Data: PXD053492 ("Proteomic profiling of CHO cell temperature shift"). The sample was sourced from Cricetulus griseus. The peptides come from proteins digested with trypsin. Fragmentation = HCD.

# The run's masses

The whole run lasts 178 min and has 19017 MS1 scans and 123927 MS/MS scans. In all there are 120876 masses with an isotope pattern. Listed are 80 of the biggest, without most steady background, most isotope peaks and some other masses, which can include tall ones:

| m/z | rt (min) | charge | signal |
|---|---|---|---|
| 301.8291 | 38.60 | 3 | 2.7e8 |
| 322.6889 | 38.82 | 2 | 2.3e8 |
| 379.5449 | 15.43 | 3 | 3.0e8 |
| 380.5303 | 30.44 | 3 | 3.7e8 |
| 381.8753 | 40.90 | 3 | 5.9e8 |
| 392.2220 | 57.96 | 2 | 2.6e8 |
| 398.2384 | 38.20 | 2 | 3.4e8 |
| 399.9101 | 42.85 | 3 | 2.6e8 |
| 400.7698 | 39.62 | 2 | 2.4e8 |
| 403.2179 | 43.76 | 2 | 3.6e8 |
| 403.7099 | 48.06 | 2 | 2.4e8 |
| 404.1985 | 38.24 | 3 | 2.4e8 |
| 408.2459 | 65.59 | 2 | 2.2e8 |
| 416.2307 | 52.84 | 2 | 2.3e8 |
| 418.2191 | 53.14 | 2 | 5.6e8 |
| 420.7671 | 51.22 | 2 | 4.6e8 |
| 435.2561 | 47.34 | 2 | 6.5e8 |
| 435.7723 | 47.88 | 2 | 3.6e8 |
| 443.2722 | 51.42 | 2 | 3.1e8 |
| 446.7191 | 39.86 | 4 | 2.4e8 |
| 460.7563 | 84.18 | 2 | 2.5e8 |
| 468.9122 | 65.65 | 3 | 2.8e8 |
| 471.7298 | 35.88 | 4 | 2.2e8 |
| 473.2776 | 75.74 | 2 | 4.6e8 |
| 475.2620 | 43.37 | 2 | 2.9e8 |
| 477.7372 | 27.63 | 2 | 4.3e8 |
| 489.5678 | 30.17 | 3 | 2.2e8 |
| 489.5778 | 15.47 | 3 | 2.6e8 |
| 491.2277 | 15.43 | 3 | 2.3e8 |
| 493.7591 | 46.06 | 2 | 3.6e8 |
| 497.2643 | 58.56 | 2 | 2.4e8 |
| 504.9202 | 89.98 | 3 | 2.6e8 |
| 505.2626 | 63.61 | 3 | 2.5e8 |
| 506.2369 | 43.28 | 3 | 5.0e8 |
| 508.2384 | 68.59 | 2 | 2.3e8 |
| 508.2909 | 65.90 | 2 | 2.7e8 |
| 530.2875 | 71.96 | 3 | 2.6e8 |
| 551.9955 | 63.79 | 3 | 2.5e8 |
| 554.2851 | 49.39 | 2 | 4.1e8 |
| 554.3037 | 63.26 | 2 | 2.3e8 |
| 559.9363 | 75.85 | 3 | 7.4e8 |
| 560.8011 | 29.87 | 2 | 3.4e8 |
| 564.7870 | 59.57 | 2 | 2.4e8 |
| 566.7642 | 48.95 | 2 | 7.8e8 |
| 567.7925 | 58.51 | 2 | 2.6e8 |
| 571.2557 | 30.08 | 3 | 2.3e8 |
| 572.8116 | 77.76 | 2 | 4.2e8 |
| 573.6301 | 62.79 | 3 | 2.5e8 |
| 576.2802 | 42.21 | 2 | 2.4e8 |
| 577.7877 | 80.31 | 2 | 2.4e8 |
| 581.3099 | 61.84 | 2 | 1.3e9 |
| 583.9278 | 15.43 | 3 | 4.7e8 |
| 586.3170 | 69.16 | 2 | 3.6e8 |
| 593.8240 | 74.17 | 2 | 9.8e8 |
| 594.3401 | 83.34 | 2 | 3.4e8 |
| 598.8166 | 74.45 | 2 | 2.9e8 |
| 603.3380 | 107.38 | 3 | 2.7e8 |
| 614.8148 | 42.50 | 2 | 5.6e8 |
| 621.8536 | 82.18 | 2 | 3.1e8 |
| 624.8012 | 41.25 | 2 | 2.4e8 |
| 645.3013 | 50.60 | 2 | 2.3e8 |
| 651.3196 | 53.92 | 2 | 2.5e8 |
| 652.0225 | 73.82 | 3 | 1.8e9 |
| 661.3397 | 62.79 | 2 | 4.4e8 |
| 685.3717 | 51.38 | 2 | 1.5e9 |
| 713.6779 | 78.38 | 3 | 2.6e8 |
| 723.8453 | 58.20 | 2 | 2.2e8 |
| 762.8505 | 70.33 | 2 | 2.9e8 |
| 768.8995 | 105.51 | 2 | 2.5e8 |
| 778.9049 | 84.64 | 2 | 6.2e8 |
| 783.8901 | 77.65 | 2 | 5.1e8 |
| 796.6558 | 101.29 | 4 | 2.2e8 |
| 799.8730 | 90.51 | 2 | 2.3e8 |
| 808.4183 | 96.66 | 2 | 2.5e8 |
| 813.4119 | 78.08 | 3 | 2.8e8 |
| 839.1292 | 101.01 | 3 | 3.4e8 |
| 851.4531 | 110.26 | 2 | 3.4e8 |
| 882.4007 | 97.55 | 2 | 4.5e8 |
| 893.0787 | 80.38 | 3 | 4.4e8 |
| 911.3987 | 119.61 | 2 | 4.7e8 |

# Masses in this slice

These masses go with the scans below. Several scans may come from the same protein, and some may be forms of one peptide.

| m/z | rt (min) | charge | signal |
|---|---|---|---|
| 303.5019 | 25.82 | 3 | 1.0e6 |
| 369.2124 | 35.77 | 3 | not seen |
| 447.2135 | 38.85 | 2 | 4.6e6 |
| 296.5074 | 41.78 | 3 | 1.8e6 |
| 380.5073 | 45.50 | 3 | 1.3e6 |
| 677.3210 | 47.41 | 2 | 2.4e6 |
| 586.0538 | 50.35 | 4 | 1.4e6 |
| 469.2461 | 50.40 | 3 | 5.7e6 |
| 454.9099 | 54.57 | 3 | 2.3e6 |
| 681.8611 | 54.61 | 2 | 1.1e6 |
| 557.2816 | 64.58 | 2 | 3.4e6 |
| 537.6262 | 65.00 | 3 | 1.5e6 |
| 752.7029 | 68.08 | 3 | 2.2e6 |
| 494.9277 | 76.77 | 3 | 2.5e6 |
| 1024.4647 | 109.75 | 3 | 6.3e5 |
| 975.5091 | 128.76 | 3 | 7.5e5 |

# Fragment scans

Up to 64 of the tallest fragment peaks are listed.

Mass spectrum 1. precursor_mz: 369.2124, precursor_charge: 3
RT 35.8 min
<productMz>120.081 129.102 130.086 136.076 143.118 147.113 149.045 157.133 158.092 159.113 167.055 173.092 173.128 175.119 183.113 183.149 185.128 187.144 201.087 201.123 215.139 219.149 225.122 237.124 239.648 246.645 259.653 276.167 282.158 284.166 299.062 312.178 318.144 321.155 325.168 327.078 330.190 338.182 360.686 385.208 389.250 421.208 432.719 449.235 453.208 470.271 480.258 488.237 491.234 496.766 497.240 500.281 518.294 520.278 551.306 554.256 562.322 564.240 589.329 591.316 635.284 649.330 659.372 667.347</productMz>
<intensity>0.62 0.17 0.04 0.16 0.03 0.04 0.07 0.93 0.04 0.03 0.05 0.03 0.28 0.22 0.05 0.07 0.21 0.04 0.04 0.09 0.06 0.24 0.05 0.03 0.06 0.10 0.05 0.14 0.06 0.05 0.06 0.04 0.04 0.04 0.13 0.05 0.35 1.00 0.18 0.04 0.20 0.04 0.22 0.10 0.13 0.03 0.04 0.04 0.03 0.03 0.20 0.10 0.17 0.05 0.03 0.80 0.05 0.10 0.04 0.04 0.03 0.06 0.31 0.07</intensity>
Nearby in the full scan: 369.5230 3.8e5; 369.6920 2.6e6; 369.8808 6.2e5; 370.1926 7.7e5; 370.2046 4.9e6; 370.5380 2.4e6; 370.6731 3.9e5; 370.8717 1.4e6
Candidates, best first:
1) FVTVPLHHR: 98%
Source protein: Discoidin domain-containing receptor 2 (Ddr2, G3HQK4)
Identified fragments: F immonium 120.081, y5++ 330.190, y5+ 659.372, a2+ 219.149, y1+ 175.119, y3+ 449.235, y4+ 562.322, y3++ 225.122, y2+ 312.178, y1-NH3+ 158.092
Looks chimeric with: YKEVAELTR/3 at m/z 370.20, with y2+ 276.167, y3+ 389.250, b3+ 421.208, y4+ 518.294, b4+ 520.278, y5+ 589.329, b5+ 591.316

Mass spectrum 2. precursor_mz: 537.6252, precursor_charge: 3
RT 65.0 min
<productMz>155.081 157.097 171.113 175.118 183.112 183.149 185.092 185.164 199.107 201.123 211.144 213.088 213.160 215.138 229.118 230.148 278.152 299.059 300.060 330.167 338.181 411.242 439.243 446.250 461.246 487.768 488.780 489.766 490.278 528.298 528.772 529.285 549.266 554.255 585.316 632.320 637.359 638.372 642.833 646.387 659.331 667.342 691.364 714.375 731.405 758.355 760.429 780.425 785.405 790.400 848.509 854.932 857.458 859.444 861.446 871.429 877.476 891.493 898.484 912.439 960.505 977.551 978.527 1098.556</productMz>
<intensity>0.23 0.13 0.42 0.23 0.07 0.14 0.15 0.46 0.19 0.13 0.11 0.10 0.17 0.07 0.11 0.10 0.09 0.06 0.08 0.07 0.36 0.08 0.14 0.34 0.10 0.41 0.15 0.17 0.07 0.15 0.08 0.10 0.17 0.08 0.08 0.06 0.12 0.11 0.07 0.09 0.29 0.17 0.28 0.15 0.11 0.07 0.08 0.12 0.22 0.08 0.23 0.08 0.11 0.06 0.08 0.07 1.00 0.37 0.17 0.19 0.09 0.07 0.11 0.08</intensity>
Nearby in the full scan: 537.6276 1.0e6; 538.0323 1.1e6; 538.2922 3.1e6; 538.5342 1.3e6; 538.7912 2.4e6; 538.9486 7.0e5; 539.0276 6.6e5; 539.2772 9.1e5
Candidates, best first:
1) KTPDASLLASHMLAR: 90%
Source protein: Prostaglandin F2 receptor negative regulator (Ptgfrn, A0A9J7J584)
Identified fragments: y13++ 691.364, y1+ 175.118, y7+ 785.405, y8+ 898.484, y6+ 714.375, b2+ 230.148, y13+++ 461.246, y11++ 585.316, y12++ 642.833, y4+ 490.278

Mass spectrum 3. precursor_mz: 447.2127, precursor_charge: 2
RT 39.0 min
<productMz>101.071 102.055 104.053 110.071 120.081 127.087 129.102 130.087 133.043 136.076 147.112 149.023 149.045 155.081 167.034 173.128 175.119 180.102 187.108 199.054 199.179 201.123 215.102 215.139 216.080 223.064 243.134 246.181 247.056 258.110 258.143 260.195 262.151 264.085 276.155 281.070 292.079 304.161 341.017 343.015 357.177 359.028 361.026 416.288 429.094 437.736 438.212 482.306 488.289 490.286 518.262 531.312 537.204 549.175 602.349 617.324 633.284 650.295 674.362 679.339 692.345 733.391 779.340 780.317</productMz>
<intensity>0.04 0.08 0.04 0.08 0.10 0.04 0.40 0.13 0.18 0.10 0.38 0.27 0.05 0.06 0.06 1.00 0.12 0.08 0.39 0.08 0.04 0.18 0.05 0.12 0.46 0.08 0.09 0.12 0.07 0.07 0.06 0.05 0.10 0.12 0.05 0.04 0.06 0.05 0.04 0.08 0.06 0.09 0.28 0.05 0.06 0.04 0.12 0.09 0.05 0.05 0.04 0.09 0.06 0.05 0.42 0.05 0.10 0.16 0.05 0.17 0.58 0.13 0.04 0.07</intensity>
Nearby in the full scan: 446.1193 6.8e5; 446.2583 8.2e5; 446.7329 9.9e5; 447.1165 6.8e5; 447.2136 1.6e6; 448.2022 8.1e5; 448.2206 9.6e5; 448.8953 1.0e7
Candidates, best first:
1) C[Carbamidomethyl]MADAVVK: 99%
Source protein: MICOS complex subunit MIC10 (H671_2g6287, A0A061IEJ4)
Identified fragments: y6+ 602.349, y1-H2O+ 129.102, y1+ 147.112, a1+ 133.043, y1-NH3+ 130.087, y7+ 733.391, y2+ 246.181, parent-H2O++ 438.212, a2+ 264.085, y5+ 531.312, int. ADA 258.110, b2+ 292.079, int. ADAV 357.177, y4+ 416.288, b5+ 549.175, M immonium 104.053

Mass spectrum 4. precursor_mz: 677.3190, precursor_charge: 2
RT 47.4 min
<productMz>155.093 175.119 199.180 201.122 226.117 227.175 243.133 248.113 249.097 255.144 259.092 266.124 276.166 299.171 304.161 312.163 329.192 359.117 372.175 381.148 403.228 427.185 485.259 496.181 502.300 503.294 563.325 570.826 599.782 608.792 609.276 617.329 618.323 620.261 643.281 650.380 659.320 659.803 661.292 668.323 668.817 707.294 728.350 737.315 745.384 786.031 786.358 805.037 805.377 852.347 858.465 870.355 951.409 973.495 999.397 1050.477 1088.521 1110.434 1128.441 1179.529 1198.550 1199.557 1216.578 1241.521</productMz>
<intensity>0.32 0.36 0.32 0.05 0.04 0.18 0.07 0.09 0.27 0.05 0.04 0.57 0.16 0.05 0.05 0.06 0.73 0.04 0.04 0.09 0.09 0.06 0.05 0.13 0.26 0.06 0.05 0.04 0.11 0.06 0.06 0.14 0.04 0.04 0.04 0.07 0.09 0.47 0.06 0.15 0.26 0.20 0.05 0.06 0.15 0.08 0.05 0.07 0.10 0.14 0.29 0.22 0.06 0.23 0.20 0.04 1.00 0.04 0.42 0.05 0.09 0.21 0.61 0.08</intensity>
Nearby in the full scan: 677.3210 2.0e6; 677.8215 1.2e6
Candidates, best first:
1) HQDDLQDVVER: 99%
Source protein: Deoxyribonuclease TATDN1 (Tatdn1, A0A9J7GJI1)
Identified fragments: y9+ 1088.521, y10+ 1216.578, b2+ 266.124, y1+ 175.119, y7+ 858.465, b2-NH3+ 249.097, parent-NH3++ 668.817, y4+ 502.300, y8+ 973.495, y10-NH3+ 1199.557, y6+ 745.384, parent-H2O++ 668.323, b7+ 852.347, y5+ 617.329, b4+ 496.181, y10-H2O++ 599.782, b2-H2O+ 248.113, y3+ 403.228, b3+ 381.148, b8+ 951.409, y10++ 608.792, b6+ 737.315, b10+ 1179.529, y2+ 304.161, y6-NH3+ 728.350, b9+ 1050.477, int. QDD 359.117
Looks chimeric with: ILEEYSNDDTR/2 at m/z 677.81, with b2+ 227.175, y2+ 276.166, b4+ 485.259, y5+ 620.261, y6+ 707.294, y7+ 870.355, y8+ 999.397, y9+ 1128.441, y10+ 1241.521

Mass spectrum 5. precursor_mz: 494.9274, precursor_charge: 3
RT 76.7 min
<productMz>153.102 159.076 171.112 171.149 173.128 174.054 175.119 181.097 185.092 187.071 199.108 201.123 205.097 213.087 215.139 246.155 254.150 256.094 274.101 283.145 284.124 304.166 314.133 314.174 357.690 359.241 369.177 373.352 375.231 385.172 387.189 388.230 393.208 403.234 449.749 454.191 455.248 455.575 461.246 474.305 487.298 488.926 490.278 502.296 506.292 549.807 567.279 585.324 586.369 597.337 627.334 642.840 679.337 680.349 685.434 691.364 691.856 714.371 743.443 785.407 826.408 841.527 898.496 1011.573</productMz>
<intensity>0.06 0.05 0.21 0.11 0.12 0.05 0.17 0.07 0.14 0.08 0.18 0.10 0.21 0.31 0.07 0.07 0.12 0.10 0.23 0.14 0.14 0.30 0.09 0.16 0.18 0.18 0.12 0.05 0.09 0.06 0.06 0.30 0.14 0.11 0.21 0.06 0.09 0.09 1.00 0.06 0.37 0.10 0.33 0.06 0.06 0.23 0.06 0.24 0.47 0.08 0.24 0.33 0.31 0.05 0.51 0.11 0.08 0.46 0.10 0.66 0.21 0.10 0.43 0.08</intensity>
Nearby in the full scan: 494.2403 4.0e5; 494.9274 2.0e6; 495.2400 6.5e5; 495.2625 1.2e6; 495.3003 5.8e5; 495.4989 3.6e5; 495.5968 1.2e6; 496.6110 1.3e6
Relative to scan 2, the neutral mass is about 128.09 Da lighter. Recurring here: that scan's y4+, y6+, y7+, y8+, y11++, y12++, y13++ and y13+++.
Candidates, best first:
1) TPDASLLASHMLAR: 99%
Source protein: Prostaglandin F2 receptor negative regulator (Ptgfrn, A0A9J7J584)
Identified fragments: y13+++ 461.246, y7+ 785.407, y6+ 714.371, y8+ 898.496, y12++ 642.840, y4+ 490.278, int. PD 213.087, y5+ 627.334, y11++ 585.324, y10++ 549.807, int. DAS 274.101, a2+ 171.112, y8++ 449.749, y3+ 359.241, y6++ 357.690, b2+ 199.108, y1+ 175.119, y5++ 314.174, int. PDA 284.124, int. PD-CO 185.092, y7++ 393.208, int. SL-CO 173.128, y13++ 691.364, parent-H2O+++ 488.926, int. SL 201.123, int. DAS-H2O 256.094, b3+ 314.133, int. DA 187.071, y9+ 1011.573, b2-H2O+ 181.097, y2+ 246.155, y9++ 506.292, b4+ 385.172, b5-H2O+ 454.191, int. DASL 387.189, b6-H2O+ 567.279, b7-H2O+ 680.349, int. AS 159.076
Looks chimeric with: FGVVVVGVGR/2 at m/z 494.80, with b2+ 205.097, b3+ 304.166, y4+ 388.230, b4+ 403.234, y5+ 487.298, y6+ 586.369, y7+ 685.434, y9+ 841.527

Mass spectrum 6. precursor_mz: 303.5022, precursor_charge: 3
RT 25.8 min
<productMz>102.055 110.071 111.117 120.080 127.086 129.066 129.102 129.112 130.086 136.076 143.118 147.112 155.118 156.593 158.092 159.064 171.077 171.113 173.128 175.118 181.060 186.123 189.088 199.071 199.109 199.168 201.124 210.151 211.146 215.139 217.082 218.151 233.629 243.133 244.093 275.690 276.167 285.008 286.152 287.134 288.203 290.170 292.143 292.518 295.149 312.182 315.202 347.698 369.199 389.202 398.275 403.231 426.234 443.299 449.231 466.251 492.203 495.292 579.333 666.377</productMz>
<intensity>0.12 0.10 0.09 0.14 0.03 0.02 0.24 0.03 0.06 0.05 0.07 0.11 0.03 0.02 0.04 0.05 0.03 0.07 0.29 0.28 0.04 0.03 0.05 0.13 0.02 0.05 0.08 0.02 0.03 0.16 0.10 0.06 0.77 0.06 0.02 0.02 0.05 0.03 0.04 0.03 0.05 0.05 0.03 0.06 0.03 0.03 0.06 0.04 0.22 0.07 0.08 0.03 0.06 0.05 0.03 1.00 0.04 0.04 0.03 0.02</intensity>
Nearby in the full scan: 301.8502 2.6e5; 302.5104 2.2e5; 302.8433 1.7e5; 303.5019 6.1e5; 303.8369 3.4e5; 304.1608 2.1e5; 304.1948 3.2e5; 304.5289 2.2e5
Candidates, best first:
1) IESLPGHR: 99%
Source protein: Alpha- and gamma-adaptin-binding protein p34 (Aagab, G3H8P1)
Identified fragments: y4+ 466.251, y4++ 233.629, int. SL-CO 173.128, y1+ 175.118, y3+ 369.199, a2+ 215.139, int. ES-H2O 199.071, E immonium 102.055, int. ES 217.082, H immonium 110.071, int. SL 201.124, y7-H2O++ 389.202, b2+ 243.133, int. ES-CO 189.088, y5++ 290.170, y1-NH3+ 158.092, y5+ 579.333, y4-NH3+ 449.231, int. LP 211.146, R immonium 129.112, y2-NH3+ 295.149, y2++ 156.593

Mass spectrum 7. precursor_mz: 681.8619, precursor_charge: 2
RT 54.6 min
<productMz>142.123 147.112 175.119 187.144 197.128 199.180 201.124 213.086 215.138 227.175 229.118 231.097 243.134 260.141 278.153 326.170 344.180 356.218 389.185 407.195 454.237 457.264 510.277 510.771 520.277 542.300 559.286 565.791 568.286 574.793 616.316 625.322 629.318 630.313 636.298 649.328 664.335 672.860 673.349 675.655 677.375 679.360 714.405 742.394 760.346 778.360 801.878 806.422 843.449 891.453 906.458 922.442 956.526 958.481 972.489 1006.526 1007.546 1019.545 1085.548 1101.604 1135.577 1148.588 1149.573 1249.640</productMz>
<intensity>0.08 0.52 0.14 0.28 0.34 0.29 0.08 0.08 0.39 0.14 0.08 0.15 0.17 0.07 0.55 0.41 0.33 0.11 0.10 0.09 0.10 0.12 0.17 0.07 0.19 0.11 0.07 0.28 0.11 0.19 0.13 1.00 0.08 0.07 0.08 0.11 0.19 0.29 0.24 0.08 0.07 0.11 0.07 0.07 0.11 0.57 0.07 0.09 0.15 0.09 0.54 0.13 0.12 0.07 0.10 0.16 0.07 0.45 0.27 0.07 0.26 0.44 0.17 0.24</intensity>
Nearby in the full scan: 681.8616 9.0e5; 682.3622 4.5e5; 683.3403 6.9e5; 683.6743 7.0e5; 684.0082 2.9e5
Candidates, best first:
1) ITELKEEIEMK: 99%
Source protein: Prefoldin subunit 4 (Pfdn4, A0A8C2LU07)
Identified fragments: y10++ 625.322, y6+ 778.360, y2+ 278.153, y7+ 906.458, y1+ 147.112, y8+ 1019.545, y9+ 1148.588, b3-H2O+ 326.170, b2+ 215.138, b2-H2O+ 197.128, b3+ 344.180, parent-H2O++ 672.860, y9-H2O++ 565.791, a2+ 187.144, parent-NH3++ 673.349, y10+ 1249.640, y4+ 520.277, y9++ 574.793, int. EL 243.134, y8++ 510.277, b7+ 843.449, int. TE 231.097, y10-H2O++ 616.316, b8+ 956.526, b4+ 457.264, y5+ 649.328, y6-H2O+ 760.346, y3-H2O+ 389.185, y3+ 407.195, int. TE-H2O 213.086, y2-H2O+ 260.141, b6+ 714.405

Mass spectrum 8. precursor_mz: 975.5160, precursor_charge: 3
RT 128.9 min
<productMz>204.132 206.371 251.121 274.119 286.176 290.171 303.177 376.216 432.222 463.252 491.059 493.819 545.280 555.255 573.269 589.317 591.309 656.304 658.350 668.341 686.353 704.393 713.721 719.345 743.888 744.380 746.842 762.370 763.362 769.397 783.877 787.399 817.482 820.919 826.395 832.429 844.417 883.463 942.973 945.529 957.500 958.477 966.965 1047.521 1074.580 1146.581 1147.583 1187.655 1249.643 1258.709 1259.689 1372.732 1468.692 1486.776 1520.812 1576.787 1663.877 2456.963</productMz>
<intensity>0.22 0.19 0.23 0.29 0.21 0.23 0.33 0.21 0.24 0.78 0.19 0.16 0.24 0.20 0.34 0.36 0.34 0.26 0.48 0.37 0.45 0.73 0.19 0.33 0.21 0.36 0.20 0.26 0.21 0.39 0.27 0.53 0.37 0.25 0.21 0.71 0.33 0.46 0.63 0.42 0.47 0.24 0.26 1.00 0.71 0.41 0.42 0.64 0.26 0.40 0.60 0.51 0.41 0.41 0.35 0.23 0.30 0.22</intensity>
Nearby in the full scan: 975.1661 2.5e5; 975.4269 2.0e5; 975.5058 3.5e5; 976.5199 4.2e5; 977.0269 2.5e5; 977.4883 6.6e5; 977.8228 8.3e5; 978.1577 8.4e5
Candidates, best first: no reliable match

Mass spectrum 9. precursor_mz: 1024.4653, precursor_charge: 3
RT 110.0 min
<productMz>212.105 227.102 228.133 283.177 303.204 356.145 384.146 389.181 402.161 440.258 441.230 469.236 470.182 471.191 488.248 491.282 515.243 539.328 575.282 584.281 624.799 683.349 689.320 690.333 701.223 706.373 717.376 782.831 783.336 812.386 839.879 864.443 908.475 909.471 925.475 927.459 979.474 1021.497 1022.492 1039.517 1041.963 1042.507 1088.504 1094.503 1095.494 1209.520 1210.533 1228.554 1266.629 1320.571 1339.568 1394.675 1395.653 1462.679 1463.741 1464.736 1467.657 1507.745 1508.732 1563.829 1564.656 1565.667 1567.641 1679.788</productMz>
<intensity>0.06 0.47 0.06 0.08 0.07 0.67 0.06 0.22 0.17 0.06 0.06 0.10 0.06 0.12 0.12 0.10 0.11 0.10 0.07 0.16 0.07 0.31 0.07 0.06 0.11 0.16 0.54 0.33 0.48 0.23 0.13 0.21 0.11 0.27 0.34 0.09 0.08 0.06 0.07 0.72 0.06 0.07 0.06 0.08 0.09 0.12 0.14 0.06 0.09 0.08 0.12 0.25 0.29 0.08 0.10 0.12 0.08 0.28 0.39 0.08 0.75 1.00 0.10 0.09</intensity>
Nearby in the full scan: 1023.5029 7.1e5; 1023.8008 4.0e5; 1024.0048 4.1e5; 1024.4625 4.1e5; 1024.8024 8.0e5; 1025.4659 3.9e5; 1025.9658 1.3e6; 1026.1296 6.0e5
Candidates, best first:
1) HGFELVELNPEELPEEDDDFPESTGVK: 99%
Source protein: Alpha- and gamma-adaptin-binding protein p34 (Aagab, G3H8P1)
Identified fragments: y14+ M+1 1565.667, y14+ 1564.656, b9+ 1039.517, int. PEE 356.145, y7+ 717.376, y14++ M+1 783.336, b4-H2O++ 227.102, b8+ 925.475, y14++ 782.831, b6+ 683.349, b13+ 1507.745, b12+ 1394.675, b7+ 812.386, y8+ 864.443, b5+ 584.281, y11+ M+1 1210.533, b4+ 471.191, y11+ 1209.520, int. PEEDDD 701.223, y5+ 491.282, b19-H2O++ 1095.494, y26++ 1467.657, y10+ 1094.503, y9+ 979.474, y12-H2O+ 1320.571, b9-NH3+ 1022.492, b12-NH3++ 689.320, b11-NH3++ 624.799, y3+ 303.204, b9-H2O+ 1021.497, int. LN 228.133

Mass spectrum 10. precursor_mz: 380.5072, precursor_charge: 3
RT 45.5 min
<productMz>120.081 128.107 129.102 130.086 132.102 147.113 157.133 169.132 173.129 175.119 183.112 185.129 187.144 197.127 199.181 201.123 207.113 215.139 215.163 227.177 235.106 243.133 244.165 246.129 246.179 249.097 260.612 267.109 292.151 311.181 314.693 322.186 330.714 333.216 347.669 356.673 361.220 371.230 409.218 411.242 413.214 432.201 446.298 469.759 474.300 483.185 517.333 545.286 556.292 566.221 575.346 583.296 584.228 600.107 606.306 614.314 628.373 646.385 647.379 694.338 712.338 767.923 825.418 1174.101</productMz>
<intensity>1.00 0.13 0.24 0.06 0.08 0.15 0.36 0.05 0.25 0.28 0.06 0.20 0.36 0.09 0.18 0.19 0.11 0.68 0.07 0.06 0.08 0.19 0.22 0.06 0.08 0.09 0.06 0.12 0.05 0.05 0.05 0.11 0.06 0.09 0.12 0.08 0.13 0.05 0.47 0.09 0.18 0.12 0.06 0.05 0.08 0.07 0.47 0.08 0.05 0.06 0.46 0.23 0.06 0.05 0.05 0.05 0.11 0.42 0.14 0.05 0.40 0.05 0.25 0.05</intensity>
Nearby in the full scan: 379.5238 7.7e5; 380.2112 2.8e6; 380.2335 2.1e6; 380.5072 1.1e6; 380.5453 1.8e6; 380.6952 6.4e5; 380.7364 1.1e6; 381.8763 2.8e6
Candidates, best first:
1) EHTDTFSFR: 99%
Source protein: Prostaglandin F2 receptor negative regulator (Ptgfrn, A0A9J7J584)
Identified fragments: F immonium 120.081, y3+ 409.218, y1+ 175.119, b2+ 267.109, y2+ 322.186, b2-H2O+ 249.097, b4+ 483.185, b5-H2O+ 566.221, b5+ 584.228, y4+ 556.292

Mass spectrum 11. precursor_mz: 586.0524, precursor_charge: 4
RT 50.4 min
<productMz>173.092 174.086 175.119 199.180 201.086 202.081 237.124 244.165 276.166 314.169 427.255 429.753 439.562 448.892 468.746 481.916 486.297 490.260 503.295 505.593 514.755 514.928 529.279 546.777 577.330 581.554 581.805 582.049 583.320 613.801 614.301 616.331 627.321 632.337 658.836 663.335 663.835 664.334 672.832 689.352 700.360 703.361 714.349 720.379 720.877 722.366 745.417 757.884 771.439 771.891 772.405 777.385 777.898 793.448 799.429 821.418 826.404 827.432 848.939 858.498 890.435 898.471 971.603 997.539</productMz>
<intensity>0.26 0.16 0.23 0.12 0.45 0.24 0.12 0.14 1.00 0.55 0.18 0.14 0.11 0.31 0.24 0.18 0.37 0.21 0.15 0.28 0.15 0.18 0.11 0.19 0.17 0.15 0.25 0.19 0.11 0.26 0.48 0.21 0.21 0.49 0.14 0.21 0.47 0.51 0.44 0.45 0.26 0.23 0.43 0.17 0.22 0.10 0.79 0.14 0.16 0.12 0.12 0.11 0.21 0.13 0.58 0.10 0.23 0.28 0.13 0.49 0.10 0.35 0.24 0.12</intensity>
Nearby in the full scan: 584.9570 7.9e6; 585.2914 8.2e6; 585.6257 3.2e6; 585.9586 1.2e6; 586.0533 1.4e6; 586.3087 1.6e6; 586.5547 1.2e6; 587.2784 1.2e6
Candidates, best first:
1) LDRDSLVHSSPHVALSHVDTR: 99%
Source protein: Prostaglandin F2 receptor negative regulator (Ptgfrn, A0A9J7J584)
Identified fragments: y2+ 276.166, b7+ 799.429, b12-H2O++ M+1 664.334, b12-H2O++ 663.835, b19+++ 689.352, b12++ 672.832, y6+ 714.349, y8+ 898.471, b12+++ 448.892, y7+ 827.432, b14+++ 505.593, b6+ 700.360, parent-NH3++++ 581.805, b8++ 468.746, y1+ 175.119, y13++ 703.361, y11++ 616.331, y5+ 627.321, y4+ 490.260, b10-H2O++ 546.777, y14+++ 514.928, b13+++ 481.916, parent-H2O++++ 581.554, b14++ 757.884, b16-H2O++ 848.939, y14++ 771.891, y9+ 997.539, y4-NH3++ 237.124, b13++ 722.366, y15++ 821.418
Looks chimeric with: AELLLEEAKR/2 at m/z 586.34, with b2+ 201.086, b3+ 314.169, b4+ 427.255, y4+ 503.295, y5+ 632.337, y6+ 745.417, y7+ 858.498

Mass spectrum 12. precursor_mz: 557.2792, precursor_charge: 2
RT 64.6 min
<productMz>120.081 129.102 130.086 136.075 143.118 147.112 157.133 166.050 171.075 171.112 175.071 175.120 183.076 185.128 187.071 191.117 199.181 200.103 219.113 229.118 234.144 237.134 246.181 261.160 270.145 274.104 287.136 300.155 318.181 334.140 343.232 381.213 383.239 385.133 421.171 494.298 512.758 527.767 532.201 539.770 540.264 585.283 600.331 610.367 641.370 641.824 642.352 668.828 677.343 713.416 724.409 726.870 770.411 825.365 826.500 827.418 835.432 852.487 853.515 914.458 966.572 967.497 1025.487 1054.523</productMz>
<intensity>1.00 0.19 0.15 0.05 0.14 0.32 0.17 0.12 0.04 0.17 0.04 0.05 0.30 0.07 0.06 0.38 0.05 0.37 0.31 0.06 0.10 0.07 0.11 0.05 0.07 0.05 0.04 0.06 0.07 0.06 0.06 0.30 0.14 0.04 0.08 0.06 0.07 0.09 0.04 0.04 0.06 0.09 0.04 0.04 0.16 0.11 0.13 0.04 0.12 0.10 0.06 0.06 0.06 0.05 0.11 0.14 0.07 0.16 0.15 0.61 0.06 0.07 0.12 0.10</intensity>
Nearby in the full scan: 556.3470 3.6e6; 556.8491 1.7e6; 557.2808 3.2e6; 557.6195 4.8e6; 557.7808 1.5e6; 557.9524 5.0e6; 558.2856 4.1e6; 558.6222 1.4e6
Candidates, best first:
1) AQSGEFIFSK: 99%
Source protein: Prostaglandin F2 receptor negative regulator (Ptgfrn, A0A9J7J584)
Identified fragments: F immonium 120.081, y8+ 914.458, b2+ 200.103, y1+ 147.112, b2-NH3+ 183.076, y3+ 381.213, y1-H2O+ 129.102, y5+ 641.370, y1-NH3+ 130.086, y7+ 827.418, y9-NH3+ 1025.487, y2+ 234.144, int. SGEF 421.171, y9-H2O++ 512.758, y4+ 494.298, int. GEF 334.140, int. GE 187.071, y6+ 770.411, int. FI 261.160, int. SGE 274.104, b3+ 287.136
Looks chimeric with: FAVALDSDQNNIHVK/3 at m/z 557.62, with b2+ 219.113, y2+ 246.181, b3+ 318.181, y3+ 383.239, y5+ 610.367, y6+ 724.409, y8+ 967.497, y9+ 1054.523

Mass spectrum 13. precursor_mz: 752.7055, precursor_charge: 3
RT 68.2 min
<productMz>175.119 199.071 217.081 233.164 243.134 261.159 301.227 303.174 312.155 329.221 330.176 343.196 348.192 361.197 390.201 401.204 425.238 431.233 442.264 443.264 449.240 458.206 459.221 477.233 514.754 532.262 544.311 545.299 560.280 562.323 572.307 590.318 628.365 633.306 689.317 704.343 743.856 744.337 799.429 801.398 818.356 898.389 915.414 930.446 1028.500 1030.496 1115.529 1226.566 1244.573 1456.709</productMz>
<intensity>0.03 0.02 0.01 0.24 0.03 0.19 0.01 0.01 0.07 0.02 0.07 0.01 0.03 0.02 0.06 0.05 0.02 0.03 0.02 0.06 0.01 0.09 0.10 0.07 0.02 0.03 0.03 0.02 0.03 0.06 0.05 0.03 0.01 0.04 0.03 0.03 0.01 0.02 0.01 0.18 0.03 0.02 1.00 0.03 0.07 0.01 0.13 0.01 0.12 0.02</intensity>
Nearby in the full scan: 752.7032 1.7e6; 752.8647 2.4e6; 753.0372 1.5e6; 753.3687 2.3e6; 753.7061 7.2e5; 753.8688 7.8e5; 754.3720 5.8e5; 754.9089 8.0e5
Candidates, best first:
1) DKVVSVGGGIGDGGQEPATGNWR: 99%
Source protein: a variant or close relative of Dynamin-1-like protein (Dnm1l, A0A8C2QMP3)
Identified fragments: y7+ 801.398, y10+ 1115.529, y7++ 401.204, y5+ 633.306, y8+ 930.446, y6+ 704.343, y4+ 532.262, y1+ 175.119, b4+ 442.264, y2+ 361.197, b4-NH3+ 425.238, b6+ 628.365, b3+ 343.196, b9+ 799.429
Looks chimeric with: FLESLPEEEQQR/2 at m/z 752.87, with b2+ 261.159, y2+ 303.174, b3+ 390.201, y3+ 431.233, b4+ 477.233, y4+ 560.280, b5+ 590.318, y5+ 689.317, y7+ 915.414, y8+ 1028.500, y10+ 1244.573

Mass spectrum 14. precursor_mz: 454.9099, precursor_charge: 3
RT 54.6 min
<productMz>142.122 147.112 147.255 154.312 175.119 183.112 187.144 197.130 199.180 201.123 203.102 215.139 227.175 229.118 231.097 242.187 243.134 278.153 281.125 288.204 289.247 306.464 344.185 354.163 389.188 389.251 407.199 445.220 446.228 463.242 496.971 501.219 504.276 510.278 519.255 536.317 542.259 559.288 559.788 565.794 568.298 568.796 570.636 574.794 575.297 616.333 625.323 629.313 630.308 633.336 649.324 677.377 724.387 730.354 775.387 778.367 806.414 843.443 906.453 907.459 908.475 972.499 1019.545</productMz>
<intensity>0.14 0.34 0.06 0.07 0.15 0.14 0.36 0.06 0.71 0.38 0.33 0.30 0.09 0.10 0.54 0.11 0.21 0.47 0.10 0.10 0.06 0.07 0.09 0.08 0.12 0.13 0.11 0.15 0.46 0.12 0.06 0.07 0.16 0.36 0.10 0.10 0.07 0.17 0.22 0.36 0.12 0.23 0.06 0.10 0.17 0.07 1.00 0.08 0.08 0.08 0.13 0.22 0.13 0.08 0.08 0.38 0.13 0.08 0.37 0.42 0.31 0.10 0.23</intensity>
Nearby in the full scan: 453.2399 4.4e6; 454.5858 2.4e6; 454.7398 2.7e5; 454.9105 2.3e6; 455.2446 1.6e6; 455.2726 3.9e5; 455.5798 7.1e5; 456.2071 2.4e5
The same neutral mass as scan 7, in a different charge state and at about the same time. The peaks in common include scan 7's y3+, y5+, y6+, y7+, y8+, y8++, y9++ and y10++.
Candidates, best first:
1) ITELKEEIEMK: 99%
Source protein: Prefoldin subunit 4 (Pfdn4, A0A8C2LU07)
Identified fragments: y10++ 625.323, int. TE 231.097, y2+ 278.153, y7+ M+1 907.459, y6+ 778.367, y7+ 906.453, y9-H2O++ 565.794, a2+ 187.144, y8++ 510.278, y1+ 147.112, int. TE-CO 203.102, b2+ 215.139, y8+ 1019.545, int. EL 243.134, y7-NH3++ 445.220, y5+ 649.324, y3-H2O+ 389.188, int. LK 242.187, y3+ 407.199, y9++ 574.794, b3+ 344.185, b7+ 843.443, int. EEIE 501.219, b2-H2O+ 197.130

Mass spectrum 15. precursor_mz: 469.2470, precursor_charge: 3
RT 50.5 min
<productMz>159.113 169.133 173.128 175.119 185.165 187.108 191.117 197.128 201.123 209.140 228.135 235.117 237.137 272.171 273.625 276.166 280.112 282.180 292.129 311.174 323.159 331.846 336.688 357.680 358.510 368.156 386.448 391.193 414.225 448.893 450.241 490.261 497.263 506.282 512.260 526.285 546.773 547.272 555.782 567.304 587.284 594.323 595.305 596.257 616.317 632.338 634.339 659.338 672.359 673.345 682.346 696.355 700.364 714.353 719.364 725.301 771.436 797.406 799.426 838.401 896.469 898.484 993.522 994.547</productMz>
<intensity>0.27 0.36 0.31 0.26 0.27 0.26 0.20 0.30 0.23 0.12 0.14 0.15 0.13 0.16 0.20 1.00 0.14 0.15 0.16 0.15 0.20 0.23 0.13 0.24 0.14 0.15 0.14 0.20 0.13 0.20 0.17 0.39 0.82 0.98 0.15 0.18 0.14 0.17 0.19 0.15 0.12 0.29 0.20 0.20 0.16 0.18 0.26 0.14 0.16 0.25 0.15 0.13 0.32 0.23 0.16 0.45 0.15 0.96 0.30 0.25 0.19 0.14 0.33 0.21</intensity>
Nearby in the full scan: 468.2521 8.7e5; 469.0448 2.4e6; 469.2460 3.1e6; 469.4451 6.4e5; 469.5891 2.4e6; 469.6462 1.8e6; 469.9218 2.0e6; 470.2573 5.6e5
Relative to scan 11, the neutral mass is about 935.46 Da lighter. The peaks in common include scan 11's y1+, y2+, y4+ and y6+.
Candidates, best first:
1) SSPHVALSHVDTR: 90%
Source protein: Prostaglandin F2 receptor negative regulator (Ptgfrn, A0A9J7J584)
Identified fragments: y2+ 276.166, y4+ 490.261, y1+ 175.119, y6++ 357.680, y6+ 714.353, y3+ 391.193, y7++ 414.225

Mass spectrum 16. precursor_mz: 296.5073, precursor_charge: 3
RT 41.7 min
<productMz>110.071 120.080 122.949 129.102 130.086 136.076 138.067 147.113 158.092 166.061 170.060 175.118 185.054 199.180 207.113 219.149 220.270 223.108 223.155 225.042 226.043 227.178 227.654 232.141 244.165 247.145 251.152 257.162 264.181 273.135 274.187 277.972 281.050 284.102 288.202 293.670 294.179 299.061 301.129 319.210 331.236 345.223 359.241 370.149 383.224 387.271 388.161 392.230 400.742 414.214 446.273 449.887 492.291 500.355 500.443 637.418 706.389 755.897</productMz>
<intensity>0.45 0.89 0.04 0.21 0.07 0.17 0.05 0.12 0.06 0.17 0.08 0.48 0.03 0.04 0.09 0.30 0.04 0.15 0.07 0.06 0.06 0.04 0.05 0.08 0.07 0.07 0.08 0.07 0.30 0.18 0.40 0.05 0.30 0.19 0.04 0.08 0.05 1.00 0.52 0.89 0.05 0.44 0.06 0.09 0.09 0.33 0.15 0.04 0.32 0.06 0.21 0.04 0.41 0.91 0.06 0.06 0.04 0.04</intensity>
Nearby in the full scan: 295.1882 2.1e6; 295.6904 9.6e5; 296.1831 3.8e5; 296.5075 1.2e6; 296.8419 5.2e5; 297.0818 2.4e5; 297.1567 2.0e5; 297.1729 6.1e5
Candidates, best first:
1) SYHLLVR: 99%
Source protein: Prostaglandin F2 receptor negative regulator (Ptgfrn, A0A9J7J584)
Identified fragments: y4+ 500.355, y5++ 319.210, y1+ 175.118, H immonium 110.071, y2+ 274.187, y3+ 387.271, y6++ 400.742, Y immonium 136.076, b3+ 388.161, a2+ 223.108, b3-H2O+ 370.149, y2-NH3+ 257.162, y5+ 637.418, int. YHL 414.214, y1-NH3+ 158.092, y6-NH3++ 392.230

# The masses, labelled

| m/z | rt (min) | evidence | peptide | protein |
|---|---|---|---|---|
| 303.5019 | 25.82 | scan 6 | IESLPGHR | Aagab |
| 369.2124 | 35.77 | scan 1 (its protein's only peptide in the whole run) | FVTVPLHHR | Ddr2 (rests on one peptide) |
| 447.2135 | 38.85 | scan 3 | C[Carbamidomethyl]MADAVVK | MICOS complex subunit MIC10 (A0A061IEJ4) |
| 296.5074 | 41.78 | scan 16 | SYHLLVR | Ptgfrn |
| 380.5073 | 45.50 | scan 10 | EHTDTFSFR | Ptgfrn |
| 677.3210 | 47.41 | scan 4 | HQDDLQDVVER | Tatdn1 |
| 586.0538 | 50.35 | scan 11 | LDRDSLVHSSPHVALSHVDTR | Ptgfrn |
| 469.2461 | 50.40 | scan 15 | SSPHVALSHVDTR | Ptgfrn |
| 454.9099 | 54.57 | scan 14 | ITELKEEIEMK | Pfdn4 |
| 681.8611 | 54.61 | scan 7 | ITELKEEIEMK | Pfdn4 |
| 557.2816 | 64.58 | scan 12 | AQSGEFIFSK | Ptgfrn |
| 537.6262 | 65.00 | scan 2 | KTPDASLLASHMLAR | Ptgfrn |
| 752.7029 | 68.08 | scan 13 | DKVVSVGGGIGDGGQEPATGNWR | a variant or close relative of Dnm1l |
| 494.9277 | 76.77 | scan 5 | TPDASLLASHMLAR | Ptgfrn |
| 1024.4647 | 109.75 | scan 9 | HGFELVELNPEELPEEDDDFPESTGVK | Aagab |
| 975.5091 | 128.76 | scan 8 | unknown | - |

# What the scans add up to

- Scans 2, 5, 10, 11, 12, 15 and 16: 7 peptides of Prostaglandin F2 receptor negative regulator (Ptgfrn, A0A9J7J584). These scans cover residues 474-516 and 639-657 of its 1035 residues.
- Scans 6 and 9: 2 peptides of Alpha- and gamma-adaptin-binding protein p34 (Aagab, G3H8P1). These scans cover residues 134-160 and 217-224 of its 316 residues.